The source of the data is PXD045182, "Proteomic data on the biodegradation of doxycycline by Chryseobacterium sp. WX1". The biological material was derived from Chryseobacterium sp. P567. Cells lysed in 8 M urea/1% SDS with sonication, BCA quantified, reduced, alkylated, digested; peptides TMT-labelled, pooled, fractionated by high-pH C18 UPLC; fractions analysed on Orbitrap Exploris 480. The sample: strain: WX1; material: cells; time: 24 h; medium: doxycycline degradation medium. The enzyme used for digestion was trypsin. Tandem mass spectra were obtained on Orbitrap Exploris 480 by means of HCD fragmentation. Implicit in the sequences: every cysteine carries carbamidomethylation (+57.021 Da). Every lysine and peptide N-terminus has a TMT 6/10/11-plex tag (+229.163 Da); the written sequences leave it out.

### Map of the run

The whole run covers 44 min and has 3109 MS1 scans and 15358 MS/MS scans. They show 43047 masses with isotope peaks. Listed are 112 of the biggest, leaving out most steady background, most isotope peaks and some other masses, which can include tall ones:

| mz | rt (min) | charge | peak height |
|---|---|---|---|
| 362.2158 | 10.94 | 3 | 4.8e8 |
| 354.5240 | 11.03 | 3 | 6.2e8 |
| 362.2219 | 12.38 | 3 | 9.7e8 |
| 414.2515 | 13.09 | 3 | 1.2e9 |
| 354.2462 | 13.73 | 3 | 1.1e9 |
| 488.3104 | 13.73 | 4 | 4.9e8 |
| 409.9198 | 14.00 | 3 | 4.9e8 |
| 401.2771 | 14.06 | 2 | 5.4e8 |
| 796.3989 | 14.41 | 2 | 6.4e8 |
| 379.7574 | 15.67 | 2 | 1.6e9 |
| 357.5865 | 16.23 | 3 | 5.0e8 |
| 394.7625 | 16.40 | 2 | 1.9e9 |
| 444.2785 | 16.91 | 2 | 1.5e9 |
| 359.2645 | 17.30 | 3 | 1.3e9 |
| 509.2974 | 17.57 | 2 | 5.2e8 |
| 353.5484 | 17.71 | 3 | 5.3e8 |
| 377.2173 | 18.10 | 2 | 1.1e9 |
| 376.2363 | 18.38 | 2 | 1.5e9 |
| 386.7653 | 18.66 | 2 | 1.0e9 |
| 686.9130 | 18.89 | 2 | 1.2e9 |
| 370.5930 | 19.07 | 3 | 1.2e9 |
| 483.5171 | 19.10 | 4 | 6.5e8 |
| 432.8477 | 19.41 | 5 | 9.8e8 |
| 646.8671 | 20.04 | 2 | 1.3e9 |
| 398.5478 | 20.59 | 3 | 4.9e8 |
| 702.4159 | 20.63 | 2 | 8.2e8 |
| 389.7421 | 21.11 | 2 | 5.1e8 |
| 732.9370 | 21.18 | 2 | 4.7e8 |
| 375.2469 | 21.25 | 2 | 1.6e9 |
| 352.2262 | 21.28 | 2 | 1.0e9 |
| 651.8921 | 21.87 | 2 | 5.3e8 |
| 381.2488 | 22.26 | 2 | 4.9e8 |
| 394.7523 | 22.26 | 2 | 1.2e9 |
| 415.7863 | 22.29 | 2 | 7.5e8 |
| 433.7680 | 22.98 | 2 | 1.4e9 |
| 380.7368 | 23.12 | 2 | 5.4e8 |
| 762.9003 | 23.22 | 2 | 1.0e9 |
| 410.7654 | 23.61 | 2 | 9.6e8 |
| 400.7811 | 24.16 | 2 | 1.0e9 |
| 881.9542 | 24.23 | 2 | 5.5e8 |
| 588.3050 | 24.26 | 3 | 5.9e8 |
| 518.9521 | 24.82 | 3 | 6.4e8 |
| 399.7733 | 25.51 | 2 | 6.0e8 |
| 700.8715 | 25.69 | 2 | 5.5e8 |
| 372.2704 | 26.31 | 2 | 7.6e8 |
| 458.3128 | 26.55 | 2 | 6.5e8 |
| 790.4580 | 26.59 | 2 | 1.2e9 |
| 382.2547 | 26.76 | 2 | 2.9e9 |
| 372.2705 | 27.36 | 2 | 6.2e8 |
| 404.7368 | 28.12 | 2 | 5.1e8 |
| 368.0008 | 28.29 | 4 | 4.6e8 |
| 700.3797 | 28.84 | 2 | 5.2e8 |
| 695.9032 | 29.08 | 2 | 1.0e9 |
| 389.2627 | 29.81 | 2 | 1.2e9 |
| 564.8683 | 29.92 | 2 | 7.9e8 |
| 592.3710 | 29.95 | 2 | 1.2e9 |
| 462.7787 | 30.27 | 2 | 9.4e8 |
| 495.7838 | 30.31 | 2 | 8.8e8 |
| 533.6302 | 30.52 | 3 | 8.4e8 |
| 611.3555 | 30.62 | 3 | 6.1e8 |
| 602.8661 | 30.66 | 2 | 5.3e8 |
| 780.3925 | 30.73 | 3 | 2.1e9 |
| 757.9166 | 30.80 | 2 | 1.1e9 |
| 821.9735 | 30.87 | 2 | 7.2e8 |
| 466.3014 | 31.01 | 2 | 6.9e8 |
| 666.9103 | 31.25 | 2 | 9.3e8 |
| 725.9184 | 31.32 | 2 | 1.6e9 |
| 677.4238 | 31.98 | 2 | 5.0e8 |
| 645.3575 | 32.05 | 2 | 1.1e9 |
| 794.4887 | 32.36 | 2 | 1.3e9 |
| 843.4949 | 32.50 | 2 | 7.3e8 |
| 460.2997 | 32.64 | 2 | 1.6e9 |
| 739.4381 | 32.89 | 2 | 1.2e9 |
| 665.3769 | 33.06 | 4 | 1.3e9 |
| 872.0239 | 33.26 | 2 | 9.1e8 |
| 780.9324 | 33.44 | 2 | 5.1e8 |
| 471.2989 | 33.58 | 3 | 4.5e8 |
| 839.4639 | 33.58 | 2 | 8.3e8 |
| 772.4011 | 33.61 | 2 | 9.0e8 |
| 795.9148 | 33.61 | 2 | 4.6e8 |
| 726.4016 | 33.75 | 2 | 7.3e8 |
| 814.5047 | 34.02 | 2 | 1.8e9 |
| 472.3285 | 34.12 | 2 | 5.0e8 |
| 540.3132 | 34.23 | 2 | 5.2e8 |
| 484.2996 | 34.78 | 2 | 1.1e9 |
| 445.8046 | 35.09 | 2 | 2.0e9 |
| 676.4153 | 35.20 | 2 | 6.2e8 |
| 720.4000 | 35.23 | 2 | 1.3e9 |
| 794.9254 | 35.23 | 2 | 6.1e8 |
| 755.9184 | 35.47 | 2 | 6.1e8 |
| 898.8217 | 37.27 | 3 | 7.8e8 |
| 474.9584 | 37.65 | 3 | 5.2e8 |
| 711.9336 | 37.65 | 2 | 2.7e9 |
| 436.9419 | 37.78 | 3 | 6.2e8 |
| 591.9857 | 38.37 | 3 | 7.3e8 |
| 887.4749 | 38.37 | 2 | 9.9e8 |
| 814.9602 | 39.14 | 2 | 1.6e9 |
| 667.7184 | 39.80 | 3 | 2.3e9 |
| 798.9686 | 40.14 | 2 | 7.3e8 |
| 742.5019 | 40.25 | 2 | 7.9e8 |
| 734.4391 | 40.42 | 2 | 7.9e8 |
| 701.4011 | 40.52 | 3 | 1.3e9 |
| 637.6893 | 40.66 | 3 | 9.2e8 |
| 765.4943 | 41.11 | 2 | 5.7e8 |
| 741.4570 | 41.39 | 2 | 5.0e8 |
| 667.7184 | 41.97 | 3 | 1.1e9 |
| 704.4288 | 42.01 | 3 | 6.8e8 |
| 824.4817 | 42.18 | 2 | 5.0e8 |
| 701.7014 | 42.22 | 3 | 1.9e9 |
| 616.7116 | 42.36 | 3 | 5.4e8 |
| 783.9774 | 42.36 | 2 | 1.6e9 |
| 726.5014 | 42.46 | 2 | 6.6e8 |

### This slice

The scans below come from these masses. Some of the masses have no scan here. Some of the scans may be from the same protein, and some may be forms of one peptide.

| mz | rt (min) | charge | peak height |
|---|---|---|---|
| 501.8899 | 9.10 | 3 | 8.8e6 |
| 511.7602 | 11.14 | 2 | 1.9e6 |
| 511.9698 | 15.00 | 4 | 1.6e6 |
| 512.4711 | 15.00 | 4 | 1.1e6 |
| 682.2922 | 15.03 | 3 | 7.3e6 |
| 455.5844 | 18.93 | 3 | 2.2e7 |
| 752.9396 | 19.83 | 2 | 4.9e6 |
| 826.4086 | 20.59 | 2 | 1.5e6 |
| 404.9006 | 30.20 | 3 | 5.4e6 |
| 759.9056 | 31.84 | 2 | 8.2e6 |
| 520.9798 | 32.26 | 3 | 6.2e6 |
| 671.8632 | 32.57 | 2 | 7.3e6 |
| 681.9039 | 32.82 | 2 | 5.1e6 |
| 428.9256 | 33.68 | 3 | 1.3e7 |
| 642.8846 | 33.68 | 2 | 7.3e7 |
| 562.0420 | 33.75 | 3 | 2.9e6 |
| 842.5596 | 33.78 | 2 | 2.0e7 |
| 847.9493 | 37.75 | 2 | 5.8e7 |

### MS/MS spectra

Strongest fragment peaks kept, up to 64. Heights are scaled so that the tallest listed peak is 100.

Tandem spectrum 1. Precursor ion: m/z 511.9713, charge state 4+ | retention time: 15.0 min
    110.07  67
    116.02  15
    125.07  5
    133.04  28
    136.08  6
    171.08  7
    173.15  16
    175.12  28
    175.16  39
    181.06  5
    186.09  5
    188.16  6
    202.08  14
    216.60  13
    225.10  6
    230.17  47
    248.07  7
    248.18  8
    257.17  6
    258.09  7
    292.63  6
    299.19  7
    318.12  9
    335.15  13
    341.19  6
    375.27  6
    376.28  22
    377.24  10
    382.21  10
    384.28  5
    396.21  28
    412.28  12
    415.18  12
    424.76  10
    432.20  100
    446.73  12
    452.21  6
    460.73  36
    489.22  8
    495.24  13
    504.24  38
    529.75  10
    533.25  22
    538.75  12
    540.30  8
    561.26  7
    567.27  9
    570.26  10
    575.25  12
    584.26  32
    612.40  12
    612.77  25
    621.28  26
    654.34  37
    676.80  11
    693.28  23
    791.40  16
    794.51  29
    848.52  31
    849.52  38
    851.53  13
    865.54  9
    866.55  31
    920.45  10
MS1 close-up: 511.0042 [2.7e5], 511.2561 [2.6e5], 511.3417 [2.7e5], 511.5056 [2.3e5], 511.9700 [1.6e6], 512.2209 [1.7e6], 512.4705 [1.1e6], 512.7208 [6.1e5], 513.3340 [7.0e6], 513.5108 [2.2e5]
First choice: FYNHESCGQCTPCR (0.99)
From: NADH-quinone oxidoreductase subunit F (AOB46_18555, A0A0N0IUK7, Chryseobacterium indologenes)
Peak labels:
ion	m/z
y3	432.20
immonium H	110.07
whole tag	230.17
b6^2	504.24
b3	654.34
b5^2	460.73
b7^2	584.26
immonium C(cam)	133.04
b4^2	396.21
y1	175.12
b8^2	612.77
y5	693.28
y4	533.25
b4	791.40
b6-18^2	495.24
y3^2	216.60
y2	335.15
y3-17	415.18
b7-18^2	575.25
b9^2	676.80
b5	920.45
b1	377.24
y2-17	318.12
b2	540.30
int. SC	248.07
int. PC	258.09
b5-17^2	452.21
immonium Y	136.08
int. GQ	186.09

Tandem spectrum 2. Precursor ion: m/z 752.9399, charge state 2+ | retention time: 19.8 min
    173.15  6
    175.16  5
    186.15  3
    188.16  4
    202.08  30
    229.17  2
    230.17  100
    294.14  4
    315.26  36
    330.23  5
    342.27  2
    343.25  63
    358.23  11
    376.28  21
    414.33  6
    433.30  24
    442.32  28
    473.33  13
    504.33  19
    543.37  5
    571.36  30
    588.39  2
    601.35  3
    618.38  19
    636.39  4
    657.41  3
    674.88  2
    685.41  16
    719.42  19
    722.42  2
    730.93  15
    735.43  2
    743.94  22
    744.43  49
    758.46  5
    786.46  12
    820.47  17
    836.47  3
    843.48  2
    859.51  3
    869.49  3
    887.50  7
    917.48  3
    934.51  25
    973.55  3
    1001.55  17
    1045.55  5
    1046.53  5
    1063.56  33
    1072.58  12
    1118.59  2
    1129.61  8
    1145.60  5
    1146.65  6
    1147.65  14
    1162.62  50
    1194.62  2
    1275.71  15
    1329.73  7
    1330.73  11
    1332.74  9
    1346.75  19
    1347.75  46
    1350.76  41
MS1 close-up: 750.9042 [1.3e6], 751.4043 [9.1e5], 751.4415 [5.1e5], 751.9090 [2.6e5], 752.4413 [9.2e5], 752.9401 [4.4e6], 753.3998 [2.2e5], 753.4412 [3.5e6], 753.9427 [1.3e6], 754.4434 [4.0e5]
First choice: IVENTTNAGK (0.50); LVENTTNAGK (0.50)
From: NAD-dependent epimerase/dehydratase family protein (EU348_02425, A0A411DIC5, Chryseobacterium indologenes)
Peak labels for the first candidate:
ion	m/z
whole tag	230.17
b1	343.25
y9	1162.62
p-17^2	744.43
a1	315.26
y8	1063.56
b3	571.36
b2	442.32
y7	934.51
y2	433.30
p-18^2	743.94
y1	376.28
y5	719.42
y4	618.38
y3	504.33
y6	820.47
b7	1001.55
b4	685.41
b8	1072.58
b5	786.46
b9	1129.61
b6	887.50
a2	414.33
a3	543.37
a5	758.46
y9-17	1145.60
y8-18	1045.55
y8-17	1046.53
y7-17	917.48
y4-17	601.35
a4	657.41
a7	973.55
a6	859.51
b6-18	869.49

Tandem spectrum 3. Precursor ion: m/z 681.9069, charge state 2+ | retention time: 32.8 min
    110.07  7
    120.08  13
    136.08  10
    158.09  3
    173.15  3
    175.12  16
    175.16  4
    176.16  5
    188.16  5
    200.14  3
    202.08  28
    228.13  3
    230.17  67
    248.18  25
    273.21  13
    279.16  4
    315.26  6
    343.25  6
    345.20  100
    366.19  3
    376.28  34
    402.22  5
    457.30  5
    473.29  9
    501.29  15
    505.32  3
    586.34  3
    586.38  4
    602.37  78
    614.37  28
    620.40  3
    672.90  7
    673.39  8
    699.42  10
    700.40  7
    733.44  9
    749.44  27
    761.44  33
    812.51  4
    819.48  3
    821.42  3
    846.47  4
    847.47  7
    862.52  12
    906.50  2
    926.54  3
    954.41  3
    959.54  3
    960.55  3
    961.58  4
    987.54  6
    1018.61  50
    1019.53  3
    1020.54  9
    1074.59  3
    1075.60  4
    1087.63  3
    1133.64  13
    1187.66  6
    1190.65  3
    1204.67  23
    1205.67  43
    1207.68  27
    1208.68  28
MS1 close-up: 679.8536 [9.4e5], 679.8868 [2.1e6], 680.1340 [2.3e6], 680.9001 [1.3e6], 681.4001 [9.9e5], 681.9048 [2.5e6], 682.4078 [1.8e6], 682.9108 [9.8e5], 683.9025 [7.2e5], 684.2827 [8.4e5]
First choice: N[+0.9840]GVLFPEK (0.99)
From: Glycosidase (EG352_16030, A0AAD0YXK5, Chryseobacterium indologenes)
Peak labels:
ion	m/z
b1	345.20
y3	602.37
whole tag	230.17
y7	1018.61
y1	376.28
b5	761.44
b4	614.37
y4	749.44
b3	501.29
immonium F	120.08
y5	862.52
a3	473.29
a5	733.44
p-17^2	673.39
p-18^2	672.90
b7	987.54
b2	402.22
a4	586.38
y2	505.32
a7+i	960.55
a7	959.54

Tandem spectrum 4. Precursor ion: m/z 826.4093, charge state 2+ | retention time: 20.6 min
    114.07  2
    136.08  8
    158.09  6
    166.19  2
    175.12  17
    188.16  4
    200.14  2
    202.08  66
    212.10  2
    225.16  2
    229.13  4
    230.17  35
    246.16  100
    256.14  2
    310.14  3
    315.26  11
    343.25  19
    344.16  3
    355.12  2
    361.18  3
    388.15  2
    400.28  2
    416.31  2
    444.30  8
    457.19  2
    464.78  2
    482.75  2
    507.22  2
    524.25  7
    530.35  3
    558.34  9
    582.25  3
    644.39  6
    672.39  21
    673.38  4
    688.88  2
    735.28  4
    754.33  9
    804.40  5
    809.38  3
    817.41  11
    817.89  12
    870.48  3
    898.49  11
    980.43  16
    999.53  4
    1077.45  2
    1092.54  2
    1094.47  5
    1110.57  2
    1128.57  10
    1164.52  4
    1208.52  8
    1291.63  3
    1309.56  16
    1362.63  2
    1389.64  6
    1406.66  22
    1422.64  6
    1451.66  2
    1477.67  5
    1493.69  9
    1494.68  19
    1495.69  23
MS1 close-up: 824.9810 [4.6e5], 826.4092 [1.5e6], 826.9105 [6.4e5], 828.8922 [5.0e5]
First choice: LTNNPETEYDAR (0.99)
From: Efflux RND transporter periplasmic adaptor subunit (EU348_12645, A0A411DNW3, Chryseobacterium indologenes)
Peak labels:
ion	m/z
y2	246.16
whole tag	230.17
b10	1406.66
b4	672.39
b1	343.25
y1	175.12
y11	1309.56
y8	980.43
p-17^2	817.89
a1	315.26
p-18^2	817.41
b6	898.49
b8	1128.57
b3	558.34
y6	754.33
y10	1208.52
b2	444.30
immonium Y	136.08
y4	524.25
y1-17	158.09
a4	644.39
b10-17	1389.64
y9	1094.47
b7	999.53
int. PETEYD	735.28
y2-17	229.13
y3-17	344.16
y3	361.18
b9	1291.63
a3	530.35
y9-17	1077.45
b8-18	1110.57
y4-17	507.22
int. PETE	457.19
a2	416.31
int. NP	212.10

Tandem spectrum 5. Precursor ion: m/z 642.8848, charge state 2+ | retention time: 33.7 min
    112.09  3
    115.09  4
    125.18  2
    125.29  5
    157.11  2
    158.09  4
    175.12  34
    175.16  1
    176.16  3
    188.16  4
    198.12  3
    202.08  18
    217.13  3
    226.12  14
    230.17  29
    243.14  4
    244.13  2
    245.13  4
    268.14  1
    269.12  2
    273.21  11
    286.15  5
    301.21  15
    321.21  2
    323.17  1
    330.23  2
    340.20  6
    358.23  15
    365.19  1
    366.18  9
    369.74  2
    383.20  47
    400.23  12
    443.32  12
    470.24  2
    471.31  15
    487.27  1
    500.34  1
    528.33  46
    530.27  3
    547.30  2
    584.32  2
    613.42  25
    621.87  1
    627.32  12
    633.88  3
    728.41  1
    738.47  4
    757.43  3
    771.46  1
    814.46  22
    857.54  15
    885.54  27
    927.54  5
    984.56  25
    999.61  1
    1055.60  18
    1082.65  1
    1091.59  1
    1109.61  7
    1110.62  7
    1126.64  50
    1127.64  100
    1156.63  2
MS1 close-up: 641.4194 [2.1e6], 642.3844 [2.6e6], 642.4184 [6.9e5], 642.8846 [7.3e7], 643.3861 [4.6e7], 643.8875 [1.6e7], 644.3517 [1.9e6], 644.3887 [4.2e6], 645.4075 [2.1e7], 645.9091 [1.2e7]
First choice: AGIGIPFPQR (0.99)
From: Mechanosensitive ion channel family protein (EG352_12625, A0A1Z3W521, Chryseobacterium indologenes)
Peak labels:
ion	m/z
y3-17	383.20
b4	528.33
y1	175.12
whole tag	230.17
b7	885.54
y9	984.56
y7	814.46
b2	358.23
b3	471.31
b1	301.21
a7	857.54
int. PQ	226.12
y5-17	627.32
y3	400.23
a3	443.32
a1	273.21
y2-17	286.15
y8	927.54
b6	738.47
int. PF	245.13
y1-17	158.09
p-18^2	633.88
immonium R-17	112.09
y6	757.43
int. PF-28	217.13
y4-17	530.27
int. PQ-28	198.12
y4	547.30
int. PFPQ	470.24
a2	330.23
y1-18	157.11
a4	500.34

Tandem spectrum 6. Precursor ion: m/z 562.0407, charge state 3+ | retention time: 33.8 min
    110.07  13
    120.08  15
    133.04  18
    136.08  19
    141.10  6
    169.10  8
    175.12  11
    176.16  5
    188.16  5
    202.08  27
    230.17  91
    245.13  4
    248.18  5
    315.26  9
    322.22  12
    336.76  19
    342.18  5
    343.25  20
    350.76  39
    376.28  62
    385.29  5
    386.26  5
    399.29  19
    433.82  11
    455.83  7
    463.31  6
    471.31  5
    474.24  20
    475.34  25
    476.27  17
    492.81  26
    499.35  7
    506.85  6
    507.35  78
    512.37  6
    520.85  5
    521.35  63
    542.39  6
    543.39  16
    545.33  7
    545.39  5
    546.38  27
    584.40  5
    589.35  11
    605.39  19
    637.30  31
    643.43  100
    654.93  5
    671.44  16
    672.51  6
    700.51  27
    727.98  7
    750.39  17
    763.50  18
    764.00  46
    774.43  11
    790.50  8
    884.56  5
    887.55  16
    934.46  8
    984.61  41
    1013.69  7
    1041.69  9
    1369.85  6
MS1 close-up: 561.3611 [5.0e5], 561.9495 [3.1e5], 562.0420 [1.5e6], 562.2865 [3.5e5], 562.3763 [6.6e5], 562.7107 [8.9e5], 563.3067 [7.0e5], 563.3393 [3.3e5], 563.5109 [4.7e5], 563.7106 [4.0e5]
First choice: LKPPFPAVK (0.99)
From: NADH-quinone oxidoreductase subunit F (AOB46_18555, A0A0N0IUK7, Chryseobacterium indologenes)
Peak labels:
ion	m/z
y4	643.43
whole tag	230.17
b5^2	521.35
y1	376.28
y7	984.61
b2^2	350.76
b2	700.51
y3	546.38
y7^2	492.81
y2	475.34
b1	343.25
b3^2	399.29
b7^2	605.39
y6	887.55
y8^2	671.44
immonium F	120.08
y4^2	322.22
b5	1041.69
a1	315.26
y5	790.50
int. PA	169.10
a5	1013.69
int. PA-28	141.10
a2	672.51
int. PPF	342.18
b8^2	654.93
int. PF	245.13

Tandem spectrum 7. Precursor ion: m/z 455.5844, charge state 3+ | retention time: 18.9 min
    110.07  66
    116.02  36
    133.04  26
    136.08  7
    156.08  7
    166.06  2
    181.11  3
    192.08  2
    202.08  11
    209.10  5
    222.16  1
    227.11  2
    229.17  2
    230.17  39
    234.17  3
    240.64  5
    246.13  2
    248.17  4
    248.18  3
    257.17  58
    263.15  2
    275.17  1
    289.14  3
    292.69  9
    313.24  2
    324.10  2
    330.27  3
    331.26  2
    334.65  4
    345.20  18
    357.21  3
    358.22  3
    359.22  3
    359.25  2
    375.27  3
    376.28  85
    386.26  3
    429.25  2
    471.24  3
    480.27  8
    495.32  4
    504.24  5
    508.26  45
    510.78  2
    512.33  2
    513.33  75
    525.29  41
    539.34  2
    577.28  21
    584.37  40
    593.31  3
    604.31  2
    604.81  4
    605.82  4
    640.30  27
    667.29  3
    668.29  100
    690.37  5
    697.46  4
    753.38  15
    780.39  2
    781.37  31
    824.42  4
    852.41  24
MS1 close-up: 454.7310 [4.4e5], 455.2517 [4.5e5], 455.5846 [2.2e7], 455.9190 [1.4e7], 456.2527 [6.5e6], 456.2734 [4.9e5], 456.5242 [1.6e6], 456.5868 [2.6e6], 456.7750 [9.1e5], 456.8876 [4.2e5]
First choice: DYCIAHK (0.99)
From: Acetyl-coenzyme A carboxylase carboxyl transferase subunit beta (accD, A0A411DRY6, Chryseobacterium indologenes)
Peak labels:
ion	m/z
b3	668.29
y1	376.28
y2	513.33
immonium H	110.07
y2^2	257.17
b2	508.26
y3	584.37
whole tag	230.17
b4	781.37
a3	640.30
immonium C(cam)	133.04
b5	852.41
b1	345.20
a4	753.38
y3^2	292.69
a2	480.27
immonium Y	136.08
int. AH	209.10
y4	697.46
a5	824.42
y2-18	495.32
int. AH-28	181.11
y5^2	429.25
y6^2	510.78
y1-17	359.25
int. YC	324.10

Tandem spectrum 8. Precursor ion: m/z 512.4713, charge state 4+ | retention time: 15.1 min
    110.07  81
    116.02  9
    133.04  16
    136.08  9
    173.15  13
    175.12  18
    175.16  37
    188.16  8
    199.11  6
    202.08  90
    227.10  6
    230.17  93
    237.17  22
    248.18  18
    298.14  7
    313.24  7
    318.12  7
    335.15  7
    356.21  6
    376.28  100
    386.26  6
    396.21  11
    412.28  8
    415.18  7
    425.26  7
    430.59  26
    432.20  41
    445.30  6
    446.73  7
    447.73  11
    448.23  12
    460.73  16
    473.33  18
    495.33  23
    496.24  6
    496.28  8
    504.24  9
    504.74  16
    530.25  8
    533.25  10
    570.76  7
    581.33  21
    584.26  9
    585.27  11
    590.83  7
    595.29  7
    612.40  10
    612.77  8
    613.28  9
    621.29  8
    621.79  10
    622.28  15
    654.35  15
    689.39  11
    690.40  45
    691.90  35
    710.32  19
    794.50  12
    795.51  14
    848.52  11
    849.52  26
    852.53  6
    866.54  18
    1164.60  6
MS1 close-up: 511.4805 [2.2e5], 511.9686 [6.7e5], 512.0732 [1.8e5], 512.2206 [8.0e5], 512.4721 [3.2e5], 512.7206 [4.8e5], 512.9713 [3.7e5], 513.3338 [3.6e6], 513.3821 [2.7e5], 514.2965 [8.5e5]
First choice: FYNHESCGQCTPCR isolated at M+2 (0.99)
From: NADH-quinone oxidoreductase subunit F (AOB46_18555, A0A0N0IUK7, Chryseobacterium indologenes)
Peak labels:
ion	m/z
whole tag	230.17
immonium H	110.07
y3	432.20
y1	175.12
b6^2+i	504.74
b5^2	460.73
immonium C(cam)	133.04
b3	654.35
b4^2	396.21
y4	533.25
b8^2+i	613.28
b7^2	584.26
b6^2	504.24
immonium Y	136.08
b8^2	612.77
y2	335.15
y2-17	318.12
y3-17	415.18

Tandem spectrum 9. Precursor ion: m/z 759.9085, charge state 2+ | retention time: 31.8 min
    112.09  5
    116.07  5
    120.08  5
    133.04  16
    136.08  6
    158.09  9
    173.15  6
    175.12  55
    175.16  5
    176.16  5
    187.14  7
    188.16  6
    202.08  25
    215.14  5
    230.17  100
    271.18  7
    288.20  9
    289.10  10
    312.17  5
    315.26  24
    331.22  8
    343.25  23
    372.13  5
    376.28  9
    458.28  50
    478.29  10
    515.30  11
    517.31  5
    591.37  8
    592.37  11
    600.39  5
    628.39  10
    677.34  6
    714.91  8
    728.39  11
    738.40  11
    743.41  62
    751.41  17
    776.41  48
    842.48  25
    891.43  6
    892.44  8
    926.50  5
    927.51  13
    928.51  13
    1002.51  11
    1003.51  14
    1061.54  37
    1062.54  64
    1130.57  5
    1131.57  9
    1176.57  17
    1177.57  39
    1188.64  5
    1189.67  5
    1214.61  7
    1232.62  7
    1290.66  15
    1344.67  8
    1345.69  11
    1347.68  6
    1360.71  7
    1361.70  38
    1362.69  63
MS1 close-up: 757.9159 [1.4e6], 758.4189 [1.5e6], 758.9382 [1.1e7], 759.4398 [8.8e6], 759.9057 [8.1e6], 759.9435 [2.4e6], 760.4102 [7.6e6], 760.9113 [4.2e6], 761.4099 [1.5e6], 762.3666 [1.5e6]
First choice: IN[+0.9840]GLDVCQTIR (0.99)
From: a variant or close relative of DNA-binding response regulator (EG352_12355, A0A1Z3W4V5, Chryseobacterium indologenes)
Peak labels:
ion	m/z
whole tag	230.17
b5	743.41
y1	175.12
b2	458.28
y6	776.41
y9	1061.54
b6	842.48
a1	315.26
b1	343.25
y10	1176.57
immonium C(cam)	133.04
b7+i	1003.51
b7	1002.51
b3	515.30
b4	628.39
int. CQ	289.10
y2	288.20
y1-17	158.09
y2-17	271.18
int. TI-28	187.14
y5	677.34
y7	891.43
b8	1130.57
a4	600.39
y4	517.31
immonium R-17	112.09
int. TI	215.14

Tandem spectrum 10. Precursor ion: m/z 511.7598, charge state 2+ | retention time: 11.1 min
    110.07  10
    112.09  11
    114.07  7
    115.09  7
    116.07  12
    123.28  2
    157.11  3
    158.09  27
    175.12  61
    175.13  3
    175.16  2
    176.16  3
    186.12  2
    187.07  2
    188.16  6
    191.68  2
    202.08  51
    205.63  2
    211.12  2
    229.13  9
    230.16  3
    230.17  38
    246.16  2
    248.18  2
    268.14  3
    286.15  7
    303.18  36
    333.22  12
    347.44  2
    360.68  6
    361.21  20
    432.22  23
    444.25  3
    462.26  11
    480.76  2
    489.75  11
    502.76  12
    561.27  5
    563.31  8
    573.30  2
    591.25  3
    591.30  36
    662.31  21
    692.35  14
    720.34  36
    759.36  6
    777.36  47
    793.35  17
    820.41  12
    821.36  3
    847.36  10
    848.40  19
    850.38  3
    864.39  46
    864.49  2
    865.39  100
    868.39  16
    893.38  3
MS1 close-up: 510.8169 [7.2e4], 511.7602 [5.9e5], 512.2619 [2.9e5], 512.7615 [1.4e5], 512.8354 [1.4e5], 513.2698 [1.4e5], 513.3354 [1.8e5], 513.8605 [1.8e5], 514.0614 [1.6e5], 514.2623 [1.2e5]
First choice: MTEEGAR (0.95)
From: Queuine tRNA-ribosyltransferase (tgt, A0A1Z3W6U7, Chryseobacterium indologenes)
Peak labels:
ion	m/z
y1	175.12
b5	777.36
whole tag	230.17
y3	303.18
b4	720.34
b3	591.30
y1-17	158.09
y4	432.22
y6	662.31
b1	361.21
b6	848.40
a4	692.35
a6	820.41
a1	333.22
p-18^2	502.76
b2	462.26
immonium R-17	112.09
y2-17	229.13
a3	563.31
y3-17	286.15
b5-18	759.36
y5	561.27
y1-18	157.11
b2-18	444.25
y2	246.16
int. EG	187.07

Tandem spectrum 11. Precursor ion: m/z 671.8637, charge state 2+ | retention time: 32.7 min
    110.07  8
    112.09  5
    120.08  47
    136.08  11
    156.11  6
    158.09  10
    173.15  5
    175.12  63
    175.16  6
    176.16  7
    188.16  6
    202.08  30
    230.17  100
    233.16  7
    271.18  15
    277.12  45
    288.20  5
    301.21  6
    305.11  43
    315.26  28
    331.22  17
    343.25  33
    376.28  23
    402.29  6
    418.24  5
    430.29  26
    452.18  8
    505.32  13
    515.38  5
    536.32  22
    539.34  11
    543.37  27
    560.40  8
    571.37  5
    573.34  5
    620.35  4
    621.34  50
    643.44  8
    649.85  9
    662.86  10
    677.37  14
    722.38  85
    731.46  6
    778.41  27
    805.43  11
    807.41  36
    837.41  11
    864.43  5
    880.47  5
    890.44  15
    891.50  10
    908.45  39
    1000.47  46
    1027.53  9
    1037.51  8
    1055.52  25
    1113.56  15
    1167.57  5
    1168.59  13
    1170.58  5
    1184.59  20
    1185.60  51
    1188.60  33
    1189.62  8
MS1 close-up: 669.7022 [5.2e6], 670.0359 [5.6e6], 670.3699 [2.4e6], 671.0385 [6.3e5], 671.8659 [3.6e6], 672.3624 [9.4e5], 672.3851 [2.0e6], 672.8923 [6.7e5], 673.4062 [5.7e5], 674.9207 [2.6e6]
First choice: IYDGETFLR (0.99)
From: DNA-binding response regulator (EG352_12355, A0A1Z3W4V5, Chryseobacterium indologenes)
Peak labels:
ion	m/z
whole tag	230.17
y6	722.38
y1	175.12
b3	621.34
immonium F	120.08
y8	1000.47
b6	908.45
b5	807.41
b1	343.25
a1	315.26
b7	1055.52
y4	536.32
b6-18	890.44
y2-17	271.18
immonium Y	136.08
y7	837.41
p-18^2	662.86
y1-17	158.09
a7	1027.53
b7-18	1037.51
y2	288.20
y3-17	418.24
immonium R-17	112.09
a6	880.47

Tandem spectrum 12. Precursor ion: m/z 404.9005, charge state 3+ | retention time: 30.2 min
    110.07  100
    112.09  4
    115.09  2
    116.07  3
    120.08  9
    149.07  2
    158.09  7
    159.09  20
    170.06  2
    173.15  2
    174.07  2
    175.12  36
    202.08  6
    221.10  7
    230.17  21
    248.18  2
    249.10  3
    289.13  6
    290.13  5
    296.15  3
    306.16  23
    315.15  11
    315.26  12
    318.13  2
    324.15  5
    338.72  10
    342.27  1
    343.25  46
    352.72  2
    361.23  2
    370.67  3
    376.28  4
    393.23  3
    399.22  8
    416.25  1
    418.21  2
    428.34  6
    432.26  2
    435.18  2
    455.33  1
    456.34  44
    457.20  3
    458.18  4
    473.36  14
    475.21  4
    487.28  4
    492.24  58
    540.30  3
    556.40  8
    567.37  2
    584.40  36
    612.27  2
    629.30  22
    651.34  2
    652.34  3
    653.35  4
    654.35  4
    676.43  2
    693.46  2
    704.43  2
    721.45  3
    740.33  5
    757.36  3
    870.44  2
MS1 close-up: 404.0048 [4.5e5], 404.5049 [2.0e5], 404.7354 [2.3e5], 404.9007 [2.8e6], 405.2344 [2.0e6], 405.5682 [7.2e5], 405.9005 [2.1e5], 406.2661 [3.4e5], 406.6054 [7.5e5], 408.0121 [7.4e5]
First choice: LLQHWMR (0.99)
From: Insulinase family protein (EU348_11810, A0A411DN86, Chryseobacterium indologenes)
Peak labels:
ion	m/z
immonium H	110.07
y3	492.24
b1	343.25
b2	456.34
b3	584.40
y1	175.12
y2	306.16
y4	629.30
whole tag	230.17
immonium W	159.09
a1	315.26
y4^2	315.15
a3	556.40
p-17^3	399.22
y1-17	158.09
y2-17	289.13
a2	428.34
int. HW	324.15
y5-17	740.33
int. WM-28	290.13
y3-17	475.21
immonium R-17	112.09
y5	757.36
b4	721.45
int. HW-28	296.15
y5-17^2	370.67
b4^2	361.23
y6	870.44
b4-17	704.43
a4	693.46
y4-17	612.27
b4-17^2	352.72
b3-17	567.37
int. WM	318.13

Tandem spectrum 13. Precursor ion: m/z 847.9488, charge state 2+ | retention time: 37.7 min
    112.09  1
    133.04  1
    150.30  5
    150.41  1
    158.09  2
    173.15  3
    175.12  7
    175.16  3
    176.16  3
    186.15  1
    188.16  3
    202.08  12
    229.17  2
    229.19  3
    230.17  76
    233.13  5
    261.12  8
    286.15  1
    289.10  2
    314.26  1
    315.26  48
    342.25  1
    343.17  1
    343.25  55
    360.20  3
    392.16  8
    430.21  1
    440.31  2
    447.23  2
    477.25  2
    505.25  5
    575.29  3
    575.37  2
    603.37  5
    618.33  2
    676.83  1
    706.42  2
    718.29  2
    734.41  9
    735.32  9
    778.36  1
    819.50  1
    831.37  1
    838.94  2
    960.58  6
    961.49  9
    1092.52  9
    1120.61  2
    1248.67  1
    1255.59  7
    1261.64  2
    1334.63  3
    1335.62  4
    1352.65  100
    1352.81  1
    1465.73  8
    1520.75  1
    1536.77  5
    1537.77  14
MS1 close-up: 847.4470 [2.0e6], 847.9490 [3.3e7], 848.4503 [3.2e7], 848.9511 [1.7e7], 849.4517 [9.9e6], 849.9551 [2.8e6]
First choice: LPYMIICQSGGAR (0.99)
From: Acetyl-coenzyme A carboxylase carboxyl transferase subunit beta (accD, A0A411DRY6, Chryseobacterium indologenes)
Peak labels:
ion	m/z
y12	1352.65
whole tag	230.17
b1	343.25
a1	315.26
y9	961.49
b4	734.41
y7	735.32
y10	1092.52
int. PY	261.12
int. PYM	392.16
y11	1255.59
y1	175.12
b6	960.58
int. PYMI	505.25
int. PY-28	233.13
b3	603.37
y12-17	1335.62
y6	575.29
y4	360.20
y12-18	1334.63
y5	447.23
y1-17	158.09
a4	706.42
y7-17	718.29
int. PYMII	618.33
b7	1120.61
a3	575.37
b2	440.31
int. CQ	289.10
p-18^2	838.94
y8-17	831.37
y5-17	430.21
y12^2	676.83
int. PYMIIC	778.36
immonium C(cam)	133.04
y4-17	343.17
y3-17	286.15
b8	1248.67
immonium R-17	112.09

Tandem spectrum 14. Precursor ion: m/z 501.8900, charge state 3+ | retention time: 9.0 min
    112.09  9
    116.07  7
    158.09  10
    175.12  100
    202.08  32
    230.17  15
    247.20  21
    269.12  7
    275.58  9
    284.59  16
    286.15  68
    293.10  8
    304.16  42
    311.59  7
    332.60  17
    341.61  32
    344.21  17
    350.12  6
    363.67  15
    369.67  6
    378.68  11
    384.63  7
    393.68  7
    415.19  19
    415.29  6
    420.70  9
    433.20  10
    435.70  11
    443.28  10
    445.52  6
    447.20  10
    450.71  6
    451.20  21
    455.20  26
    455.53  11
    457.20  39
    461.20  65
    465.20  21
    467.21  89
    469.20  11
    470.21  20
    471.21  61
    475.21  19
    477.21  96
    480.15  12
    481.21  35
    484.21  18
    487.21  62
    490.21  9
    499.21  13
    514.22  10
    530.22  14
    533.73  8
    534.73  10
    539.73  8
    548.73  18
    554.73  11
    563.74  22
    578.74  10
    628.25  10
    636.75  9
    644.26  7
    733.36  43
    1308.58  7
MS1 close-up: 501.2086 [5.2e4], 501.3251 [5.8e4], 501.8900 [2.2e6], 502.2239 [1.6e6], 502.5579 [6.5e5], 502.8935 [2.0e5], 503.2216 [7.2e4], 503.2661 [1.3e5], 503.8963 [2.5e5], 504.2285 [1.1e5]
First choice: not identified

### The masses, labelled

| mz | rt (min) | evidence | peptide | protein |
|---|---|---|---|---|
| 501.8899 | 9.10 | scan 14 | unassigned | - |
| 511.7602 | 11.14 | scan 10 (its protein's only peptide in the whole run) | MTEEGAR | tgt (rests on one peptide) |
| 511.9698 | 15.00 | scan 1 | FYNHESCGQCTPCR | NADH-quinone oxidoreductase subunit F (A0A0N0IUK7) |
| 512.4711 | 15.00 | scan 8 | FYNHESCGQCTPCR isolated at M+2 | NADH-quinone oxidoreductase subunit F (A0A0N0IUK7) |
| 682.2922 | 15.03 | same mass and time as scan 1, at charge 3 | FYNHESCGQCTPCR | NADH-quinone oxidoreductase subunit F (A0A0N0IUK7) |
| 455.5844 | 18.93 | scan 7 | DYCIAHK | accD |
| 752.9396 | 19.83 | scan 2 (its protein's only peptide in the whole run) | IVENTTNAGK (I or L uncertain) | NAD-dependent epimerase/dehydratase family protein (A0A411DIC5) (rests on one peptide) |
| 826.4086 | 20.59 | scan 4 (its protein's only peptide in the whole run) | LTNNPETEYDAR | Efflux RND transporter periplasmic adaptor subunit (A0A411DNW3) (rests on one peptide) |
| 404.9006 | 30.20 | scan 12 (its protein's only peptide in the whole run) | LLQHWMR | Insulinase family protein (A0A411DN86) (rests on one peptide) |
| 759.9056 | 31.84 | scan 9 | IN[+0.9840]GLDVCQTIR | a variant or close relative of DNA-binding response regulator (A0A1Z3W4V5) |
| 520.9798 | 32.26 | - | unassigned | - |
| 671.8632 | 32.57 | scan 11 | IYDGETFLR | DNA-binding response regulator (A0A1Z3W4V5) |
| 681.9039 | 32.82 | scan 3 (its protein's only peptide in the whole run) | N[+0.9840]GVLFPEK | Glycosidase (A0AAD0YXK5) (rests on one peptide) |
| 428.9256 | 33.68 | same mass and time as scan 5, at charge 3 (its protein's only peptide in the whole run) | AGIGIPFPQR | Mechanosensitive ion channel family protein (A0A1Z3W521) (rests on one peptide) |
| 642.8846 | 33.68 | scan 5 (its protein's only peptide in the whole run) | AGIGIPFPQR | Mechanosensitive ion channel family protein (A0A1Z3W521) (rests on one peptide) |
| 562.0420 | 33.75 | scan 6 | LKPPFPAVK | NADH-quinone oxidoreductase subunit F (A0A0N0IUK7) |
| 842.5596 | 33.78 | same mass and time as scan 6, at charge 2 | LKPPFPAVK | NADH-quinone oxidoreductase subunit F (A0A0N0IUK7) |
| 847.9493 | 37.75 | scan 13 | LPYMIICQSGGAR | accD |

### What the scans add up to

- Scans 1, 6 and 8: 2 peptides of NADH-quinone oxidoreductase subunit F (AOB46_18555, A0A0N0IUK7, Chryseobacterium indologenes). These scans cover residues 189-197 and 348-361 of its 452 residues.
- Scans 7 and 13: 2 peptides of Acetyl-coenzyme A carboxylase carboxyl transferase subunit beta (accD, A0A411DRY6, Chryseobacterium indologenes). These scans cover residues 150-169 of its 284 residues.
- Scans 9 and 11: 2 peptides of DNA-binding response regulator (EG352_12355, A0A1Z3W4V5, Chryseobacterium indologenes) or of its close relatives.